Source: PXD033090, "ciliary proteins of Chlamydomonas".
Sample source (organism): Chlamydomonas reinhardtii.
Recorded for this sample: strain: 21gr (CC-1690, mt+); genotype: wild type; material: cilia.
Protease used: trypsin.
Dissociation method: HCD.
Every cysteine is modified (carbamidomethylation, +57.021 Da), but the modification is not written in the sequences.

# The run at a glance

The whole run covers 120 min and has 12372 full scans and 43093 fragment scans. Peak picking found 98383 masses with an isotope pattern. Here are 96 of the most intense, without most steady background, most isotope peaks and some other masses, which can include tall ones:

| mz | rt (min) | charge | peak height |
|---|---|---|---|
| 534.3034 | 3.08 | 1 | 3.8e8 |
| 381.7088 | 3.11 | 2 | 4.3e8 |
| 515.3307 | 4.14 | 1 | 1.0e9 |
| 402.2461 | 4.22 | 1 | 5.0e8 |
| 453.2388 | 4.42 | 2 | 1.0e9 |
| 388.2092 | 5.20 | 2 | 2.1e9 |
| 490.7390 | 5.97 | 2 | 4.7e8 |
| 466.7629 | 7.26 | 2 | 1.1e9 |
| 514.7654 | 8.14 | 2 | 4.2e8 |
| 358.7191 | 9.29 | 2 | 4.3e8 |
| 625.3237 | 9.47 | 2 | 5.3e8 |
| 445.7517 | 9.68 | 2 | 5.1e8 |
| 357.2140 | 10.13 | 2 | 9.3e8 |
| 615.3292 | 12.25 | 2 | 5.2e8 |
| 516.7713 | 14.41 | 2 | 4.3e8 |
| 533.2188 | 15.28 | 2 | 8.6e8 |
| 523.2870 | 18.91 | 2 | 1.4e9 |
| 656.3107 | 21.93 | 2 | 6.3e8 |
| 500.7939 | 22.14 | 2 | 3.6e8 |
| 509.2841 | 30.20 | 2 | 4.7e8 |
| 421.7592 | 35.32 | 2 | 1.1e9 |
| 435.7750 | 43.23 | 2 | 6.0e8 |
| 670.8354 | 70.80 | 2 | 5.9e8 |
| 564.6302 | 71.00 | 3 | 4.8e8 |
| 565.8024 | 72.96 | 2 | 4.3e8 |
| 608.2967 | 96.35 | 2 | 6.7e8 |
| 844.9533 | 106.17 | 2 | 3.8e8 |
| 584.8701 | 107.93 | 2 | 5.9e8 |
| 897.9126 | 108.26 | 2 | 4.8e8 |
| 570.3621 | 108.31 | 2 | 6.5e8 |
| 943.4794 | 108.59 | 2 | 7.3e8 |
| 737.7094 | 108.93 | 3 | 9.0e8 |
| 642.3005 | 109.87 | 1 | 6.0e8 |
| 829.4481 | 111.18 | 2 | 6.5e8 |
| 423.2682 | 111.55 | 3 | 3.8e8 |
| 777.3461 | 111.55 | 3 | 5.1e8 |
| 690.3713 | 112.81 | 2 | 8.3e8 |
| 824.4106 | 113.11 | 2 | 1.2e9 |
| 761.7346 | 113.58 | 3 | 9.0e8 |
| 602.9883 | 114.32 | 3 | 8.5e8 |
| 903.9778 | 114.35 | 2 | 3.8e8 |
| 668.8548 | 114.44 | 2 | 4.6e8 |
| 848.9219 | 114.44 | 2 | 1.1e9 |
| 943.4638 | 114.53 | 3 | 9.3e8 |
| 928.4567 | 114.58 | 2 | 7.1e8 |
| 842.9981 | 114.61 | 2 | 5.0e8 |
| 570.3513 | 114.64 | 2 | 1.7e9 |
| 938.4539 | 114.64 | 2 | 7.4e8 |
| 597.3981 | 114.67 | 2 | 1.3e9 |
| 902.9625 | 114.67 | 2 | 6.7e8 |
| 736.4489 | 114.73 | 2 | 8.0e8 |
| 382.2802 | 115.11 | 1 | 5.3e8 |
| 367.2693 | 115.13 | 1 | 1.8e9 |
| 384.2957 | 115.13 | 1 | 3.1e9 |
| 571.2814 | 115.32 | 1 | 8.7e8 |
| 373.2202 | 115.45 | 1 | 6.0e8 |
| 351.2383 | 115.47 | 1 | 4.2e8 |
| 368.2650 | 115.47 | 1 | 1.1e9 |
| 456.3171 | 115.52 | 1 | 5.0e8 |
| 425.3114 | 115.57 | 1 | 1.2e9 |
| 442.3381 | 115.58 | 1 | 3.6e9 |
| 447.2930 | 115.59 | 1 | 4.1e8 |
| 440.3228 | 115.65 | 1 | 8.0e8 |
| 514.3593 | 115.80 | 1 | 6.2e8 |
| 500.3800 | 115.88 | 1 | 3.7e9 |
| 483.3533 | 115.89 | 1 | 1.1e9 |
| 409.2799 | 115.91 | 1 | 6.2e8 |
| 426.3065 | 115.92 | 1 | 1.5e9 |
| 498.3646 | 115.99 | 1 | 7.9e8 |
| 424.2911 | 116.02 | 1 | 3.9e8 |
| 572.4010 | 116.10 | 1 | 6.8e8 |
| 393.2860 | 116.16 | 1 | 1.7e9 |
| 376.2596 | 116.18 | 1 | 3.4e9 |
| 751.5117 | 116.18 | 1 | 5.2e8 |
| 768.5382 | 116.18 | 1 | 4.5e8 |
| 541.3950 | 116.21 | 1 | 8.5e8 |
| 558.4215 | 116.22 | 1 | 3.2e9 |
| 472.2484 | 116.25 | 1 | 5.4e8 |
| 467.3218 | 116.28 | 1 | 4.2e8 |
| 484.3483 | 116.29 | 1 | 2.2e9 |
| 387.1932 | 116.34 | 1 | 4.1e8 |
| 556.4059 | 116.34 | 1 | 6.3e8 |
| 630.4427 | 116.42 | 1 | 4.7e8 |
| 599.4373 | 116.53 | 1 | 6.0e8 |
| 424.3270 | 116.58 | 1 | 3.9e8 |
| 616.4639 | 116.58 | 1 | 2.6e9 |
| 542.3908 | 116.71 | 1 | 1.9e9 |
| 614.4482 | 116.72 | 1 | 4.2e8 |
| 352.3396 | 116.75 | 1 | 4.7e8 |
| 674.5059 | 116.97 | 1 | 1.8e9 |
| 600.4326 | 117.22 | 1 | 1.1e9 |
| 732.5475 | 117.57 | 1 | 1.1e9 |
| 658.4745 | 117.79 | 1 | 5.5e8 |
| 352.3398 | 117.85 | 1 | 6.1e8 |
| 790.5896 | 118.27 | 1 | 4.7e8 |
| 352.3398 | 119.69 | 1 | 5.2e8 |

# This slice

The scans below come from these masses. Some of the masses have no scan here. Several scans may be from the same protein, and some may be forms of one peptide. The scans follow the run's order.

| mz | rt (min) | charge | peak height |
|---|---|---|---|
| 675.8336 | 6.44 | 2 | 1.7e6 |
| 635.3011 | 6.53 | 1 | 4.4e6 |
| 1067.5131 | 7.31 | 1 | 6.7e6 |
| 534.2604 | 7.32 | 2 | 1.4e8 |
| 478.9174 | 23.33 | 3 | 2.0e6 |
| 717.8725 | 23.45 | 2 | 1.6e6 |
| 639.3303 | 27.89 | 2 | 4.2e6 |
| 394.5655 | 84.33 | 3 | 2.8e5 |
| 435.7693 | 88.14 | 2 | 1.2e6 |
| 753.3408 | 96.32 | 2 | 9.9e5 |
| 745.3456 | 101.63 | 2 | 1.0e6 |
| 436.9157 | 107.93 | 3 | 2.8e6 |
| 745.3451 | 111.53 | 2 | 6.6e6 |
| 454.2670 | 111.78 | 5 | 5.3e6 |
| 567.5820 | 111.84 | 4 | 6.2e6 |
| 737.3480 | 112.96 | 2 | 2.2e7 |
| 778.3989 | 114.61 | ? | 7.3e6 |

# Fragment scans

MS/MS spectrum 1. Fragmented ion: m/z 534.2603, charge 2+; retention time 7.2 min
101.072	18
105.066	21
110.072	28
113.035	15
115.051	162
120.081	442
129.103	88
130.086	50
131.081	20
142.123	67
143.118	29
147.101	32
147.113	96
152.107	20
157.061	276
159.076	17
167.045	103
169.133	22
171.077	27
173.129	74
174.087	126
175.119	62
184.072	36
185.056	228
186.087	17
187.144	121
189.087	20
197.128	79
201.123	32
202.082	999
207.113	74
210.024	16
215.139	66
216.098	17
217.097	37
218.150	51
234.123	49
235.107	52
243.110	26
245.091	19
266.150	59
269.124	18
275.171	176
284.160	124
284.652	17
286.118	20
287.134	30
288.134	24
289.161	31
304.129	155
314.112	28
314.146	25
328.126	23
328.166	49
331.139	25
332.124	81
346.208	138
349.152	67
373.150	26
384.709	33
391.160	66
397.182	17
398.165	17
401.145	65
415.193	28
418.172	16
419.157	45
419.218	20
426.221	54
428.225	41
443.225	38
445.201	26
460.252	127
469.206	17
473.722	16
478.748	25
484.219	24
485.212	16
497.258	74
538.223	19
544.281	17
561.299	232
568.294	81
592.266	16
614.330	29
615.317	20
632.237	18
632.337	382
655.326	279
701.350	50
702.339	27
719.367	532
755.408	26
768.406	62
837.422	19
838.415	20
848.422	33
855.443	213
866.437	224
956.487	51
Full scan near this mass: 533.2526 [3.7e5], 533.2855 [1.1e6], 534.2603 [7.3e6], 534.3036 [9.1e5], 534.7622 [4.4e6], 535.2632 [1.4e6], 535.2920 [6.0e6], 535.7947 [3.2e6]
Interpretation: SNFSATNAGAK [confident]
From: Flagellar associated protein (CHLRE_14g614850v5, A0A2K3CXH6)
Assigned peaks: 120.081 -> immonium F, 129.103 -> y1-H2O, 130.086 -> y1-NH3, 131.081 -> internal SA-CO, 147.113 -> y1, 159.076 -> internal SA, 174.087 -> a2, 184.072 -> b2-H2O, 185.056 -> b2-NH3, 186.087 -> internal NA, 201.123 -> y2-NH3, 202.082 -> b2, 207.113 -> internal FS-CO, 216.098 -> internal TN, 217.097 -> internal FS-H2O, 218.150 -> y2, 235.107 -> internal FS, 243.110 -> internal NAG, 269.124 -> internal ATN-H2O, 275.171 -> y3, 287.134 -> internal ATN, 314.146 -> internal NAGA, 331.139 -> b3-H2O, 332.124 -> b3-NH3, 346.208 -> y4, 349.152 -> b3, 418.172 -> b4-H2O, 419.157 -> b4-NH3, 443.225 -> y5-NH3, 460.252 -> y5, 561.299 -> y6, 614.330 -> y7-H2O, 632.337 -> y7, 702.339 -> y8-NH3, 719.367 -> y8, 848.422 -> y9-H2O, 866.437 -> y9

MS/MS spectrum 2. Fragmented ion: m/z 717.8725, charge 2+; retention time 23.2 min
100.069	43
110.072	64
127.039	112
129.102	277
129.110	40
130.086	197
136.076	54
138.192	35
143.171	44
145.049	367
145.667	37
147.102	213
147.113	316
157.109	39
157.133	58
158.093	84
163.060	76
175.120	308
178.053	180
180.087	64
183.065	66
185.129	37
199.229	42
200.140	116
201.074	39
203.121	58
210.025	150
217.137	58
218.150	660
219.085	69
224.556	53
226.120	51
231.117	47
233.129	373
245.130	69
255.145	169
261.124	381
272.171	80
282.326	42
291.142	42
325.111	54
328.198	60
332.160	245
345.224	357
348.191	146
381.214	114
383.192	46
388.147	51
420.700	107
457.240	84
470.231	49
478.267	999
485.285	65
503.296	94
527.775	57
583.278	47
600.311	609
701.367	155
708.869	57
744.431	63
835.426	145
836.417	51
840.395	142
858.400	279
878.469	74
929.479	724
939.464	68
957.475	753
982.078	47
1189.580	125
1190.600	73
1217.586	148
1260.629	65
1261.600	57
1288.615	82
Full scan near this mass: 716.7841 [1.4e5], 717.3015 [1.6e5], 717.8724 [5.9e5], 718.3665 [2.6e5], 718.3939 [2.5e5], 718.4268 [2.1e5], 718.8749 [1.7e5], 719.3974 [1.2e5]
Interpretation: RGALSN[Deamidated]GGGSVPYAK [confident]
From: Flagellar associated protein (CHLRE_14g614850v5, A0A2K3CXH6)
Assigned peaks: 129.102 -> y1-H2O, 130.086 -> y1-NH3, 136.076 -> immonium Y, 147.113 -> y1, 157.133 -> internal AL-CO, 185.129 -> internal AL, 200.140 -> y2-H2O, 218.150 -> y2, 233.129 -> internal PY-CO, 261.124 -> internal PY, 332.160 -> internal PYA, 381.214 -> y3, 420.700 -> b10-H2O²⁺, 470.231 -> b11-H2O²⁺, 478.267 -> y4, 485.285 -> b5, 583.278 -> b6-NH3, 600.311 -> b6, 708.869 -> p-H2O²⁺, 835.426 -> y9, 840.395 -> b10-H2O, 858.400 -> b10, 929.479 -> a11, 939.464 -> b11-H2O, 957.475 -> b11, 1217.586 -> b13, 1260.629 -> y14-H2O, 1261.600 -> y14-NH3

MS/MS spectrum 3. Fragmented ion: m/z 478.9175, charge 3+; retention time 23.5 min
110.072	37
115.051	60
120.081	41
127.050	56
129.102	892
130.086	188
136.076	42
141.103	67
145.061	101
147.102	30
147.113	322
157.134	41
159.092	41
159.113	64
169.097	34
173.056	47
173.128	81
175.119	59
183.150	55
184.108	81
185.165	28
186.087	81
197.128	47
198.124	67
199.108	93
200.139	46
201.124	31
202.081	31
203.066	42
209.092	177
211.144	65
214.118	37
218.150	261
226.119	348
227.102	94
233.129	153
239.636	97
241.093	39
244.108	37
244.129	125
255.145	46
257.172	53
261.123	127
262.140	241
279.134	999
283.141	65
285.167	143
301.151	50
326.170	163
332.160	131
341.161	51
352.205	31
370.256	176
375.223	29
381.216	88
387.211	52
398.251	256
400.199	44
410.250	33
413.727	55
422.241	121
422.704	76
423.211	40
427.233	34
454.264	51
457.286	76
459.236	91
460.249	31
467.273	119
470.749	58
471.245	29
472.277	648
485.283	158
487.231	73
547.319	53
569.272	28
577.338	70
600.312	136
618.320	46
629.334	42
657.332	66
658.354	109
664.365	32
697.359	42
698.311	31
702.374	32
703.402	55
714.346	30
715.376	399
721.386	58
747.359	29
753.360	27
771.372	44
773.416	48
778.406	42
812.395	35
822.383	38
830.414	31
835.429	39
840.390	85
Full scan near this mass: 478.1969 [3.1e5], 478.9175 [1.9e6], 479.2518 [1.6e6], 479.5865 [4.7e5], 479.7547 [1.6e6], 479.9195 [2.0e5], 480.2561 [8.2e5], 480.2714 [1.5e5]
Same neutral mass as scan 2, at another charge and at about the same time. Recurring here: scan 2's b5, b6, y1, y2, y3 and y9.
Interpretation: RGALSN[Deamidated]GGGSVPYAK [confident]
From: Flagellar associated protein (CHLRE_14g614850v5, A0A2K3CXH6)
Assigned peaks: 129.102 -> y1-H2O, 130.086 -> y1-NH3, 136.076 -> immonium Y, 147.113 -> y1, 200.139 -> y2-H2O, 201.124 -> y2-NH3, 202.081 -> internal GGS, 218.150 -> y2, 226.119 -> internal GSV-H2O, 239.636 -> y4²⁺, 244.129 -> internal GSV, 257.172 -> a3, 285.167 -> b3, 301.151 -> internal GGSV, 332.160 -> internal PYA, 370.256 -> a4, 381.216 -> y3, 398.251 -> b4, 457.286 -> a5, 467.273 -> b5-H2O, 485.283 -> b5, 577.338 -> y5, 600.312 -> b6, 629.334 -> a7, 657.332 -> b7, 664.365 -> y6, 714.346 -> b8, 721.386 -> y7, 753.360 -> b9-H2O, 771.372 -> b9, 778.406 -> y8, 835.429 -> y9, 840.390 -> b10-H2O

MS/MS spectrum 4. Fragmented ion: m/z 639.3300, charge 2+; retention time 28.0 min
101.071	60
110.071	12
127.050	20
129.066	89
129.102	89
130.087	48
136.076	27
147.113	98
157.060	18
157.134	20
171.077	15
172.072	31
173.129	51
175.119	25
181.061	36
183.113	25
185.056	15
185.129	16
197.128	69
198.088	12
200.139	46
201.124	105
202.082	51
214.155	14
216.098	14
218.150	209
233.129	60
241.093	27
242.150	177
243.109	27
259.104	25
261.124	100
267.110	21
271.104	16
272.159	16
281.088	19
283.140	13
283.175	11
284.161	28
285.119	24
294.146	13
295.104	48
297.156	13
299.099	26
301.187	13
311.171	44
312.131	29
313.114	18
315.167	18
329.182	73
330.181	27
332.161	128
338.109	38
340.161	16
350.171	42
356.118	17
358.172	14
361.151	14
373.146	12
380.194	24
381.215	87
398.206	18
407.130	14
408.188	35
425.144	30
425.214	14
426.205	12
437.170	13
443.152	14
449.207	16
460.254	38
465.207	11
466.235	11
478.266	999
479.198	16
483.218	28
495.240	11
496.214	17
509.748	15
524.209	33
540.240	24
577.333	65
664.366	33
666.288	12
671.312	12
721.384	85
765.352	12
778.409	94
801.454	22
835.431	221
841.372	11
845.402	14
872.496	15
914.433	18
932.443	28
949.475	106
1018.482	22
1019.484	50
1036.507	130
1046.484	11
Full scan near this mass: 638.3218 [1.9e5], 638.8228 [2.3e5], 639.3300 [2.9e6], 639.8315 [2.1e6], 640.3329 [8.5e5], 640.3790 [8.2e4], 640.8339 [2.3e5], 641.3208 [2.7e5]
Relative to scan 2, the neutral mass is about 157.08 Da lighter. Recurring here: scan 2's y1, y2, y3, y4 and y9.
Interpretation: GALSNGGGSVPYAK [confident]
From: Flagellar associated protein (CHLRE_14g614850v5, A0A2K3CXH6)
Assigned peaks: 101.071 -> a2, 129.066 -> b2, 129.102 -> y1-H2O, 130.087 -> y1-NH3, 136.076 -> immonium Y, 147.113 -> y1, 157.134 -> internal AL-CO, 172.072 -> internal NG, 185.129 -> internal AL, 197.128 -> internal VP, 200.139 -> y2-H2O, 201.124 -> y2-NH3, 202.082 -> internal SN, 214.155 -> a3, 218.150 -> y2, 233.129 -> internal PY-CO, 241.093 -> internal SNG-H2O, 242.150 -> b3, 259.104 -> internal SNG, 261.124 -> internal PY, 272.159 -> internal ALS, 284.161 -> internal SVP, 297.156 -> internal LSN-H2O, 301.187 -> a4, 311.171 -> b4-H2O, 315.167 -> internal LSN, 329.182 -> b4, 332.161 -> internal PYA, 381.215 -> y3, 425.214 -> b5-H2O, 460.254 -> y4-H2O, 466.235 -> y10-H2O²⁺, 478.266 -> y4, 483.218 -> b6-NH3, 509.748 -> y11-H2O²⁺, 540.240 -> b7-NH3, 577.333 -> y5, 664.366 -> y6, 721.384 -> y7, 778.409 -> y8, 835.431 -> y9, 932.443 -> y10-NH3, 949.475 -> y10, 1019.484 -> y11-NH3, 1036.507 -> y11

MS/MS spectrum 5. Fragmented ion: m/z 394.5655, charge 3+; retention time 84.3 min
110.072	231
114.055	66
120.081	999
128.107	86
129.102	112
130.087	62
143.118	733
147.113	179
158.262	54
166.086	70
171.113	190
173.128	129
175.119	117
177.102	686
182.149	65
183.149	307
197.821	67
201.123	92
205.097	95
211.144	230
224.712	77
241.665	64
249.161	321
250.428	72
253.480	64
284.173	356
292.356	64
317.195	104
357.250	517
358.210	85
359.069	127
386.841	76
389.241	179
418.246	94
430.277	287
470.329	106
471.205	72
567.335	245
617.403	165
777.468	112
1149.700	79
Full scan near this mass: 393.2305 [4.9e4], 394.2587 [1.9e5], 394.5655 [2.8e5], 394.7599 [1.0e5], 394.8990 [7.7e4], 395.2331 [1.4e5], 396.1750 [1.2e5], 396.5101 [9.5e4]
Interpretation: GFVTPLHLAAR [confident]
From: Flagellar associated protein (CHLRE_14g614850v5, A0A2K3CXH6)
Assigned peaks: 110.072 -> immonium H, 120.081 -> immonium F, 173.128 -> internal VT-CO, 175.119 -> y1, 177.102 -> a2, 183.149 -> internal PL-CO, 201.123 -> internal VT, 205.097 -> b2, 211.144 -> internal PL, 284.173 -> y5²⁺, 317.195 -> y3, 389.241 -> y7²⁺, 430.277 -> y4, 567.335 -> y5, 777.468 -> y7

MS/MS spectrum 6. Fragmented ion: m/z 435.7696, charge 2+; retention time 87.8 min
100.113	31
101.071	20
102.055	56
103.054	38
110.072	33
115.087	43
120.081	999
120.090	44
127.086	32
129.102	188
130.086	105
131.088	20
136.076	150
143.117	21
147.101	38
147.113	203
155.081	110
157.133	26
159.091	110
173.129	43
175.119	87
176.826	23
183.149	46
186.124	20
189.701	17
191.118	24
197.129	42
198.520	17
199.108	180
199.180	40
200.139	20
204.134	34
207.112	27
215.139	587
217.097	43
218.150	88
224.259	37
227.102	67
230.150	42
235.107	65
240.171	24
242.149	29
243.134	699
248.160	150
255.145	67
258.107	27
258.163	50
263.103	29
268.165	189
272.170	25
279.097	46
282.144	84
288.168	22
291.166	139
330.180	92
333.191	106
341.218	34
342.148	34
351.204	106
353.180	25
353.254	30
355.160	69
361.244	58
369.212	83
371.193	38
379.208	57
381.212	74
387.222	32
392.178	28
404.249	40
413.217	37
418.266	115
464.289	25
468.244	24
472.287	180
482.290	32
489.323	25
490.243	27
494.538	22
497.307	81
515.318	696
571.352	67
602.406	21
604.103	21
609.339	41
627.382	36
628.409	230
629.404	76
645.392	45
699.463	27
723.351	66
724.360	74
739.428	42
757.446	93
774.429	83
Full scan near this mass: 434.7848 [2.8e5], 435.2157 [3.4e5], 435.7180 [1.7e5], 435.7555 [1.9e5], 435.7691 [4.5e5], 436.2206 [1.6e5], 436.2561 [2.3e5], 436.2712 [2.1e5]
Interpretation: IEIPGLTK [confident]
From: Flagellar associated protein (CHLRE_14g614850v5, A0A2K3CXH6)
Assigned peaks: 102.055 -> immonium E, 129.102 -> y1-H2O, 130.086 -> y1-NH3, 131.088 -> y1-NH3 13C, 147.113 -> y1, 215.139 -> a2, 230.150 -> y2-H2O, 243.134 -> b2, 248.160 -> y2, 258.163 -> y5²⁺, 268.165 -> internal IPG, 361.244 -> y3, 369.212 -> internal PGLT, 418.266 -> y4, 497.307 -> y5-H2O, 515.318 -> y5, 628.409 -> y6, 739.428 -> y7-H2O, 757.446 -> y7

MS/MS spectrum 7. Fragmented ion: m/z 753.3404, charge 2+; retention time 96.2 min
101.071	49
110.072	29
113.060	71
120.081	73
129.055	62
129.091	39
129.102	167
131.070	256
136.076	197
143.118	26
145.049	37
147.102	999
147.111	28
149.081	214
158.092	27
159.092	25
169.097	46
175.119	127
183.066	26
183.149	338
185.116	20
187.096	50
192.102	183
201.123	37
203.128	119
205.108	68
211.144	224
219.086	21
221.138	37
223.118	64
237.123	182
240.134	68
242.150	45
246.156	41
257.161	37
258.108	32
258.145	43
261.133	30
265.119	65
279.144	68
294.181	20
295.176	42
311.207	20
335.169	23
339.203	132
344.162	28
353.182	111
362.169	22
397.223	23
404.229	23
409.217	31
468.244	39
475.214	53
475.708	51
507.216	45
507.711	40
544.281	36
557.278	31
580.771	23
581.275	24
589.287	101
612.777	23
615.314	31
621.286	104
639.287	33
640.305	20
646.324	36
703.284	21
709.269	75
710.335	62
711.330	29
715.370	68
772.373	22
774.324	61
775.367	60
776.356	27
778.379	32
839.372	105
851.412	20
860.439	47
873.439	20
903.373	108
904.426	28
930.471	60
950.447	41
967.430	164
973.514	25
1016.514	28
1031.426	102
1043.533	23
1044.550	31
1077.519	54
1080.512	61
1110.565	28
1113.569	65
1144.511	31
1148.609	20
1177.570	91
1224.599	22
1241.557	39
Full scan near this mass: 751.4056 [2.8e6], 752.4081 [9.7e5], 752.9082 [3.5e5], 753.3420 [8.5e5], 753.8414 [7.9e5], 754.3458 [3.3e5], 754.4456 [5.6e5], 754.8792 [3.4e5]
Interpretation: YTPLQEAM[Oxidation]M[Oxidation]YAR [confident]
From: Flagellar associated protein (CHLRE_14g614850v5, A0A2K3CXH6)
Assigned peaks: 101.071 -> immonium Q, 136.076 -> immonium Y, 158.092 -> y1-NH3, 175.119 -> y1, 237.123 -> a2, 246.156 -> y2, 265.119 -> b2, 344.162 -> b3-H2O, 362.169 -> b3, 409.217 -> y3, 507.216 -> y8-H2O²⁺, 507.711 -> y8-NH3²⁺, 589.287 -> y10-CH4SO²⁺, 612.777 -> y10-NH3²⁺, 621.286 -> y10²⁺, 639.287 -> y5-CH4SO, 703.284 -> y5, 774.324 -> y6, 839.372 -> y7-CH4SO, 903.373 -> y7, 950.447 -> b8, 967.430 -> y8-CH4SO, 1031.426 -> y8, 1080.512 -> y9-CH4SO, 1144.511 -> y9, 1177.570 -> y10-CH4SO, 1241.557 -> y10

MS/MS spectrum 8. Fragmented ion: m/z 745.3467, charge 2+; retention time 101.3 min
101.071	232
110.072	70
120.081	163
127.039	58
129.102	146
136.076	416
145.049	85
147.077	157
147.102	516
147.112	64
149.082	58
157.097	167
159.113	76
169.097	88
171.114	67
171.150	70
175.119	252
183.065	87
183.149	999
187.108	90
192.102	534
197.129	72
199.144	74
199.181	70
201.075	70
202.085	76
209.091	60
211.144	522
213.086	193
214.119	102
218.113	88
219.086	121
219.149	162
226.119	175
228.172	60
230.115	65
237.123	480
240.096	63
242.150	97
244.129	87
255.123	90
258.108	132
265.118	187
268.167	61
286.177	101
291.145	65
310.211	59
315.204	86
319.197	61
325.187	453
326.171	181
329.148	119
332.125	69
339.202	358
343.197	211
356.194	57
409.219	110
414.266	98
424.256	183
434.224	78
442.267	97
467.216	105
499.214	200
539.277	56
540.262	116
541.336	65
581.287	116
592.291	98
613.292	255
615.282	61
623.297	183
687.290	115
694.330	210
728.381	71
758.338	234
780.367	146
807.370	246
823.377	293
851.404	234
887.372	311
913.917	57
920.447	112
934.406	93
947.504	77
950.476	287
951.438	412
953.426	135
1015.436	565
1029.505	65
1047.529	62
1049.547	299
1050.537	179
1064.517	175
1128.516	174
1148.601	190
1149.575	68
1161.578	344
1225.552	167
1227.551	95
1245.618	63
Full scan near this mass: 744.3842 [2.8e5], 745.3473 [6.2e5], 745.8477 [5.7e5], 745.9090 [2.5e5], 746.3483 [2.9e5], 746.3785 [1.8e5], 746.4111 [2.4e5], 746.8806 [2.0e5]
Relative to scan 7, the neutral mass is about 15.99 Da lighter. Shared peaks include scan 7's b2, y1 and y3. Moved by the same mass: scan 7's y5 to 687.290, y6 to 758.338, y7 to 887.372, y8 to 1015.436, y9 to 1128.516.
Interpretation: YTPLQEAM[Oxidation]MYAR [fairly confident]; alternatively YTPLQEAMM[Oxidation]YAR [doubtful]
The peaks do not settle the modification site.
From: Flagellar associated protein (CHLRE_14g614850v5, A0A2K3CXH6)
Assigned peaks (first sequence): 101.071 -> immonium Q, 136.076 -> immonium Y, 175.119 -> y1, 237.123 -> a2, 265.118 -> b2, 329.148 -> internal QEA, 339.202 -> internal PLQ, 409.219 -> y3, 499.214 -> y8-H2O²⁺, 540.262 -> y4, 581.287 -> y10-CH4SO²⁺, 613.292 -> y10²⁺, 623.297 -> y5-CH4SO, 687.290 -> y5, 694.330 -> y6-CH4SO, 758.338 -> y6, 823.377 -> y7-CH4SO, 887.372 -> y7, 951.438 -> y8-CH4SO, 1015.436 -> y8, 1064.517 -> y9-CH4SO, 1128.516 -> y9, 1161.578 -> y10-CH4SO, 1225.552 -> y10
Likely interfering peptide: GVSVVVVATSSADATK (2+, m/z 745.91): 147.112 -> y1, 157.097 -> b2, 244.129 -> b3, 319.197 -> y3, 343.197 -> b4, 434.224 -> y4, 442.267 -> b5, 541.336 -> b6, 592.291 -> y6, 851.404 -> y9, 950.476 -> y10, 1049.547 -> y11

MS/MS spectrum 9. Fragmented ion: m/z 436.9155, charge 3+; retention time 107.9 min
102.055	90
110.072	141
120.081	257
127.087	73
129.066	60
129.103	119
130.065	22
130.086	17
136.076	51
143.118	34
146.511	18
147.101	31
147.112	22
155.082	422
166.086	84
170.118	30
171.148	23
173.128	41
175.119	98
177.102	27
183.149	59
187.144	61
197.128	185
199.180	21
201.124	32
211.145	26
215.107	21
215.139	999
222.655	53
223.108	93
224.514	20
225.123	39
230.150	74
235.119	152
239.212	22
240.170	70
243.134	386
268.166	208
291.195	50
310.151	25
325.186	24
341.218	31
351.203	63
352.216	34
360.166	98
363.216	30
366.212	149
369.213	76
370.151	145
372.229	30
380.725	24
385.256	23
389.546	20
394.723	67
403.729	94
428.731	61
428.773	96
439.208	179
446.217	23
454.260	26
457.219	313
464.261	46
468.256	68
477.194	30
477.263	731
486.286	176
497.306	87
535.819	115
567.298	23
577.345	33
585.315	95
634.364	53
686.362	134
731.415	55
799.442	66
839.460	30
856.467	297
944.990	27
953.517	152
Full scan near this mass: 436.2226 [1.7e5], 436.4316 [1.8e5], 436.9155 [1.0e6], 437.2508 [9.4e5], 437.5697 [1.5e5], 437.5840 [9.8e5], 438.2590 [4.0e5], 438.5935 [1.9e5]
Compared with scan 6, the neutral mass is about 438.20 Da heavier. Shared peaks include scan 6's b2. Shifted by that mass: scan 6's y1 to 585.315 (y5 here), y2 to 686.362 (y6 here), y3 to 799.442 (y7 here), y4 to 856.467 (y8 here), y5 to 953.517 (y9 here).
Interpretation: IEIPGLTKPHGF [confident]
From: Flagellar associated protein (CHLRE_14g614850v5, A0A2K3CXH6)
Assigned peaks: 102.055 -> immonium E, 110.072 -> immonium H, 120.081 -> immonium F, 127.087 -> internal PG-CO, 155.082 -> internal PG, 166.086 -> y1, 183.149 -> internal IP-CO, 211.145 -> internal IP, 215.139 -> a2, 223.108 -> y2, 225.123 -> b2-H2O, 230.150 -> internal TK, 235.119 -> internal PH, 243.134 -> b2, 268.166 -> internal IPG, 360.166 -> y3, 363.216 -> internal KPH, 369.213 -> internal PGLT, 439.208 -> y4-H2O, 457.219 -> y4, 464.261 -> internal TKPH, 468.256 -> y9-H2O²⁺, 477.263 -> y9²⁺, 497.306 -> internal PGLTK, 585.315 -> y5, 686.362 -> y6, 799.442 -> y7, 856.467 -> y8, 953.517 -> y9

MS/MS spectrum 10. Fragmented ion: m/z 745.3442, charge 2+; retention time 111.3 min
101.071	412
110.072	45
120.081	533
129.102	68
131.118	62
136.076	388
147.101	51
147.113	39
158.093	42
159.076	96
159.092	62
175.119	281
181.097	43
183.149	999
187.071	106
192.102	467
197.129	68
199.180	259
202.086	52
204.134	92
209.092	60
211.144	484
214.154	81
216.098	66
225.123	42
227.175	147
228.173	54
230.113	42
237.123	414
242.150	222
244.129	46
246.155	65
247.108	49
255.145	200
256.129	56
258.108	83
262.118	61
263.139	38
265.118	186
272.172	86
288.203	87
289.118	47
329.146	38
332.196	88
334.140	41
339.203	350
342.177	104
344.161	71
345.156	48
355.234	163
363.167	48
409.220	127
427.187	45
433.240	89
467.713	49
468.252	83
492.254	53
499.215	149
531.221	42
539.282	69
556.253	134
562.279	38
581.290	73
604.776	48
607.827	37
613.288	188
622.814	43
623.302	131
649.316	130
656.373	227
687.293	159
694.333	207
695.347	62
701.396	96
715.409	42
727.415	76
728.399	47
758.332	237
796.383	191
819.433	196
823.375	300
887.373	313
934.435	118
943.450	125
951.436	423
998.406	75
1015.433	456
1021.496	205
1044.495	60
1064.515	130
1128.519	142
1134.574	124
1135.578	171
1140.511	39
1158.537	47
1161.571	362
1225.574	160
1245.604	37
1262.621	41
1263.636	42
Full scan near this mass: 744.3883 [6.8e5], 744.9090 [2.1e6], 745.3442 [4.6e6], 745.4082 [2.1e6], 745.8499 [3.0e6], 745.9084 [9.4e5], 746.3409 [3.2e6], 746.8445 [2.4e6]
The same precursor as scan 8, but 10 min later. A modification may sit on another residue here, which would move the fragments between the two sites. Recurring here: that scan's y3, y5, y6, y7, y8, y9, y10 and y10²⁺.
Interpretation: YTPLQEAMM[Oxidation]YAR [confident]
From: Flagellar associated protein (CHLRE_14g614850v5, A0A2K3CXH6)
Assigned peaks: 101.071 -> immonium Q, 136.076 -> immonium Y, 158.093 -> y1-NH3, 175.119 -> y1, 237.123 -> a2, 246.155 -> y2, 247.108 -> b2-H2O, 265.118 -> b2, 329.146 -> internal QEA, 339.203 -> internal PLQ, 344.161 -> b3-H2O, 409.220 -> y3, 492.254 -> y4-CH4SO, 499.215 -> y8-H2O²⁺, 539.282 -> internal PLQEA, 556.253 -> y4, 581.290 -> y10-CH4SO²⁺, 604.776 -> y10-NH3²⁺, 613.288 -> y10²⁺, 687.293 -> y5, 694.333 -> y6-CH4SO, 758.332 -> y6, 823.375 -> y7-CH4SO, 887.373 -> y7, 934.435 -> b8, 951.436 -> y8-CH4SO, 998.406 -> y8-NH3, 1015.433 -> y8, 1064.515 -> y9-CH4SO, 1128.519 -> y9, 1161.571 -> y10-CH4SO, 1225.574 -> y10, 1262.621 -> y11-CH4SO, 1263.636 -> y11-CH4SO 13C

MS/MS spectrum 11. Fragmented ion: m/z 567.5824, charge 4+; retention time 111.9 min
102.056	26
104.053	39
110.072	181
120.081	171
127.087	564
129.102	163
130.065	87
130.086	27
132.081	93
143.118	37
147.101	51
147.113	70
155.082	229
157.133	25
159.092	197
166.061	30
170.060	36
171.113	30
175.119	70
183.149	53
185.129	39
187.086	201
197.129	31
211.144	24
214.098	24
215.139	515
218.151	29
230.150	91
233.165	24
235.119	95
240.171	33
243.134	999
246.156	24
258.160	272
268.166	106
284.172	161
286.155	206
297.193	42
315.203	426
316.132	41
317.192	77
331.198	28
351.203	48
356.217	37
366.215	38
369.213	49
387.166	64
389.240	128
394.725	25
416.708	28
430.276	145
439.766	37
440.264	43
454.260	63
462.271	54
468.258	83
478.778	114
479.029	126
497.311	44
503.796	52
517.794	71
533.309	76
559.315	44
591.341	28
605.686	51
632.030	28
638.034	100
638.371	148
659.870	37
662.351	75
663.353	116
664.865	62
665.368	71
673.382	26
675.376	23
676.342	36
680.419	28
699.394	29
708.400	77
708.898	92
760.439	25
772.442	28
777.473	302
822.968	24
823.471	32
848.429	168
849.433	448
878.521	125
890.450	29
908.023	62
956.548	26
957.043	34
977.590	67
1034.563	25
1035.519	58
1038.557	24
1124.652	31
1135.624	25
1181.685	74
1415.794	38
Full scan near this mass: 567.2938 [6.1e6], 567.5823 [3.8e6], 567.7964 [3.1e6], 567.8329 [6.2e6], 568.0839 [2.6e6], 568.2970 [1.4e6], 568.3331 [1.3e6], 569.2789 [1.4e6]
Against scan 9, the neutral mass is about 958.58 Da heavier. Shared peaks include that scan's b2. Shifted by that mass, divided by the ion's charge: scan 9's y1 to 1124.652 (y10 here), y2 to 1181.685 (y11 here), y4 to 1415.794 (y13 here), y9²⁺ to 956.548 (y18²⁺ here).
Interpretation: IEIPGLTKPHGFVTPLHLAAR [confident]
From: Flagellar associated protein (CHLRE_14g614850v5, A0A2K3CXH6)
Assigned peaks: 102.056 -> immonium E, 110.072 -> immonium H, 120.081 -> immonium F, 175.119 -> y1, 215.139 -> a2, 243.134 -> b2, 246.156 -> y2, 268.166 -> internal IPG, 284.172 -> y5²⁺, 317.192 -> y3, 356.217 -> b3, 369.213 -> internal PGLT, 389.240 -> y7²⁺, 430.276 -> y4, 439.766 -> y8²⁺, 478.778 -> y18⁴⁺, 479.029 -> y18⁴⁺ 13C, 497.311 -> internal PGLTK, 591.341 -> y11²⁺, 605.686 -> y17³⁺, 638.034 -> y18³⁺, 638.371 -> y18³⁺ 13C, 659.870 -> y12²⁺, 680.419 -> y6, 699.394 -> y13-H2O²⁺, 708.400 -> y13²⁺, 708.898 -> y13²⁺ 13C, 760.439 -> y7-NH3, 772.442 -> y14²⁺, 777.473 -> y7, 822.968 -> y15²⁺, 823.471 -> y15²⁺ 13C, 878.521 -> y8, 908.023 -> y17²⁺, 956.548 -> y18²⁺, 957.043 -> y18²⁺ 13C, 977.590 -> y9, 1124.652 -> y10, 1181.685 -> y11, 1415.794 -> y13
Likely interfering peptide: VWWEAFPAK (2+, m/z 567.29): 147.113 -> y1, 218.151 -> y2, 286.155 -> b2, 315.203 -> y3, 462.271 -> y4, 533.309 -> y5, 662.351 -> y6, 848.429 -> y7

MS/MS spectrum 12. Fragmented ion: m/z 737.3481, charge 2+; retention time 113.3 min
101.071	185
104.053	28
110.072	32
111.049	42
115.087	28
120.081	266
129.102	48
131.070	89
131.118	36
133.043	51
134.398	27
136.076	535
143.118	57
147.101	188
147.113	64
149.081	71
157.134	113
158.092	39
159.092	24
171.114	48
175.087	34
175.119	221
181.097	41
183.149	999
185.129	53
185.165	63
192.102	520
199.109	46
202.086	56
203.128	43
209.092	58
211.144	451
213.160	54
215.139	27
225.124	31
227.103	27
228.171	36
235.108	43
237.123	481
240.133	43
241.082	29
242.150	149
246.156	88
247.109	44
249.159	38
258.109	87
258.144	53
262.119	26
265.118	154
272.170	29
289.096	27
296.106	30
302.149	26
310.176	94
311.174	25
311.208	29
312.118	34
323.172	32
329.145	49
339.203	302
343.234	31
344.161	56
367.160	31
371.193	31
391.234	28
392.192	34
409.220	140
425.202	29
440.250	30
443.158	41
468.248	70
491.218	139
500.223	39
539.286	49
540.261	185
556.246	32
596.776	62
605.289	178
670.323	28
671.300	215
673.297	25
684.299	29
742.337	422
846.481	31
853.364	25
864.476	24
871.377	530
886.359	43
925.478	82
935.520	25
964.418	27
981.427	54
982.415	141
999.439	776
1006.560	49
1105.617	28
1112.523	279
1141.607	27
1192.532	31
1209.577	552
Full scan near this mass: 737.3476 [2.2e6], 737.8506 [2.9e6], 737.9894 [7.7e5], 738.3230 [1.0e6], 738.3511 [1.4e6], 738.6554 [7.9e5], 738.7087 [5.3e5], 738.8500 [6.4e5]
Compared with scan 10, this peptide measures about 15.99 Da lighter. The peaks in common include scan 10's b2, y1, y2 and y3. Shifted by that mass: scan 10's y4 to 540.261, y5 to 671.300, y6 to 742.337, y7 to 871.377, y8 to 999.439.
Interpretation: YTPLQEAMMYAR [confident]
From: Flagellar associated protein (CHLRE_14g614850v5, A0A2K3CXH6)
Assigned peaks: 101.071 -> immonium Q, 104.053 -> immonium M, 136.076 -> immonium Y, 158.092 -> y1-NH3, 171.114 -> internal TP-CO, 175.119 -> y1, 181.097 -> internal TP-H2O, 183.149 -> internal PL-CO, 199.109 -> internal TP, 211.144 -> internal PL, 235.108 -> internal YA, 237.123 -> a2, 242.150 -> internal LQ, 246.156 -> y2, 247.109 -> b2-H2O, 258.109 -> internal QE, 265.118 -> b2, 329.145 -> internal QEA, 339.203 -> internal PLQ, 344.161 -> b3-H2O, 371.193 -> internal LQE, 392.192 -> y3-NH3, 409.220 -> y3, 440.250 -> internal TPLQ, 468.248 -> internal PLQE, 491.218 -> y8-H2O²⁺, 500.223 -> y8²⁺, 539.286 -> internal PLQEA, 540.261 -> y4, 596.776 -> y10-NH3²⁺, 605.289 -> y10²⁺, 670.323 -> internal PLQEAM, 671.300 -> y5, 742.337 -> y6, 853.364 -> y7-H2O, 871.377 -> y7, 981.427 -> y8-H2O, 982.415 -> y8-NH3, 999.439 -> y8, 1112.523 -> y9, 1209.577 -> y10

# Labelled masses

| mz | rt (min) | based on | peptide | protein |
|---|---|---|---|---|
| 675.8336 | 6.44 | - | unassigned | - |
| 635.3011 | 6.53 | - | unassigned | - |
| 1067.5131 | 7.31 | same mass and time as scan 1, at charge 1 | SNFSATNAGAK | Flagellar associated protein (A0A2K3CXH6) |
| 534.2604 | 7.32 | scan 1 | SNFSATNAGAK | Flagellar associated protein (A0A2K3CXH6) |
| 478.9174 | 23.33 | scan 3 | RGALSN[Deamidated]GGGSVPYAK | Flagellar associated protein (A0A2K3CXH6) |
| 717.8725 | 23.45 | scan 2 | RGALSN[Deamidated]GGGSVPYAK | Flagellar associated protein (A0A2K3CXH6) |
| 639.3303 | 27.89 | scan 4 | GALSNGGGSVPYAK | Flagellar associated protein (A0A2K3CXH6) |
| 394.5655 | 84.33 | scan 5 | GFVTPLHLAAR | Flagellar associated protein (A0A2K3CXH6) |
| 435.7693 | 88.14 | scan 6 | IEIPGLTK | Flagellar associated protein (A0A2K3CXH6) |
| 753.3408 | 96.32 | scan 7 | YTPLQEAM[Oxidation]M[Oxidation]YAR | Flagellar associated protein (A0A2K3CXH6) |
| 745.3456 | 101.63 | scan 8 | YTPLQEAM[Oxidation]MYAR (site uncertain) | Flagellar associated protein (A0A2K3CXH6) |
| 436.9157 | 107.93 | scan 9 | IEIPGLTKPHGF | Flagellar associated protein (A0A2K3CXH6) |
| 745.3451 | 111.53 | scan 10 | YTPLQEAMM[Oxidation]YAR | Flagellar associated protein (A0A2K3CXH6) |
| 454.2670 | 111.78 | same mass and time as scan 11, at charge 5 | IEIPGLTKPHGFVTPLHLAAR | Flagellar associated protein (A0A2K3CXH6) |
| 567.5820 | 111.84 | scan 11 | IEIPGLTKPHGFVTPLHLAAR | Flagellar associated protein (A0A2K3CXH6) |
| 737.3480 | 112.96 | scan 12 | YTPLQEAMMYAR | Flagellar associated protein (A0A2K3CXH6) |
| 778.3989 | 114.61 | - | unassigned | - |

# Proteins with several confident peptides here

- Scans 1, 2, 3, 4, 5, 6, 7, 8, 9, 10, 11 and 12: 8 peptides of Flagellar associated protein (CHLRE_14g614850v5, A0A2K3CXH6). These scans cover residues 1592-1612 and 1625-1662 of its 2057 residues.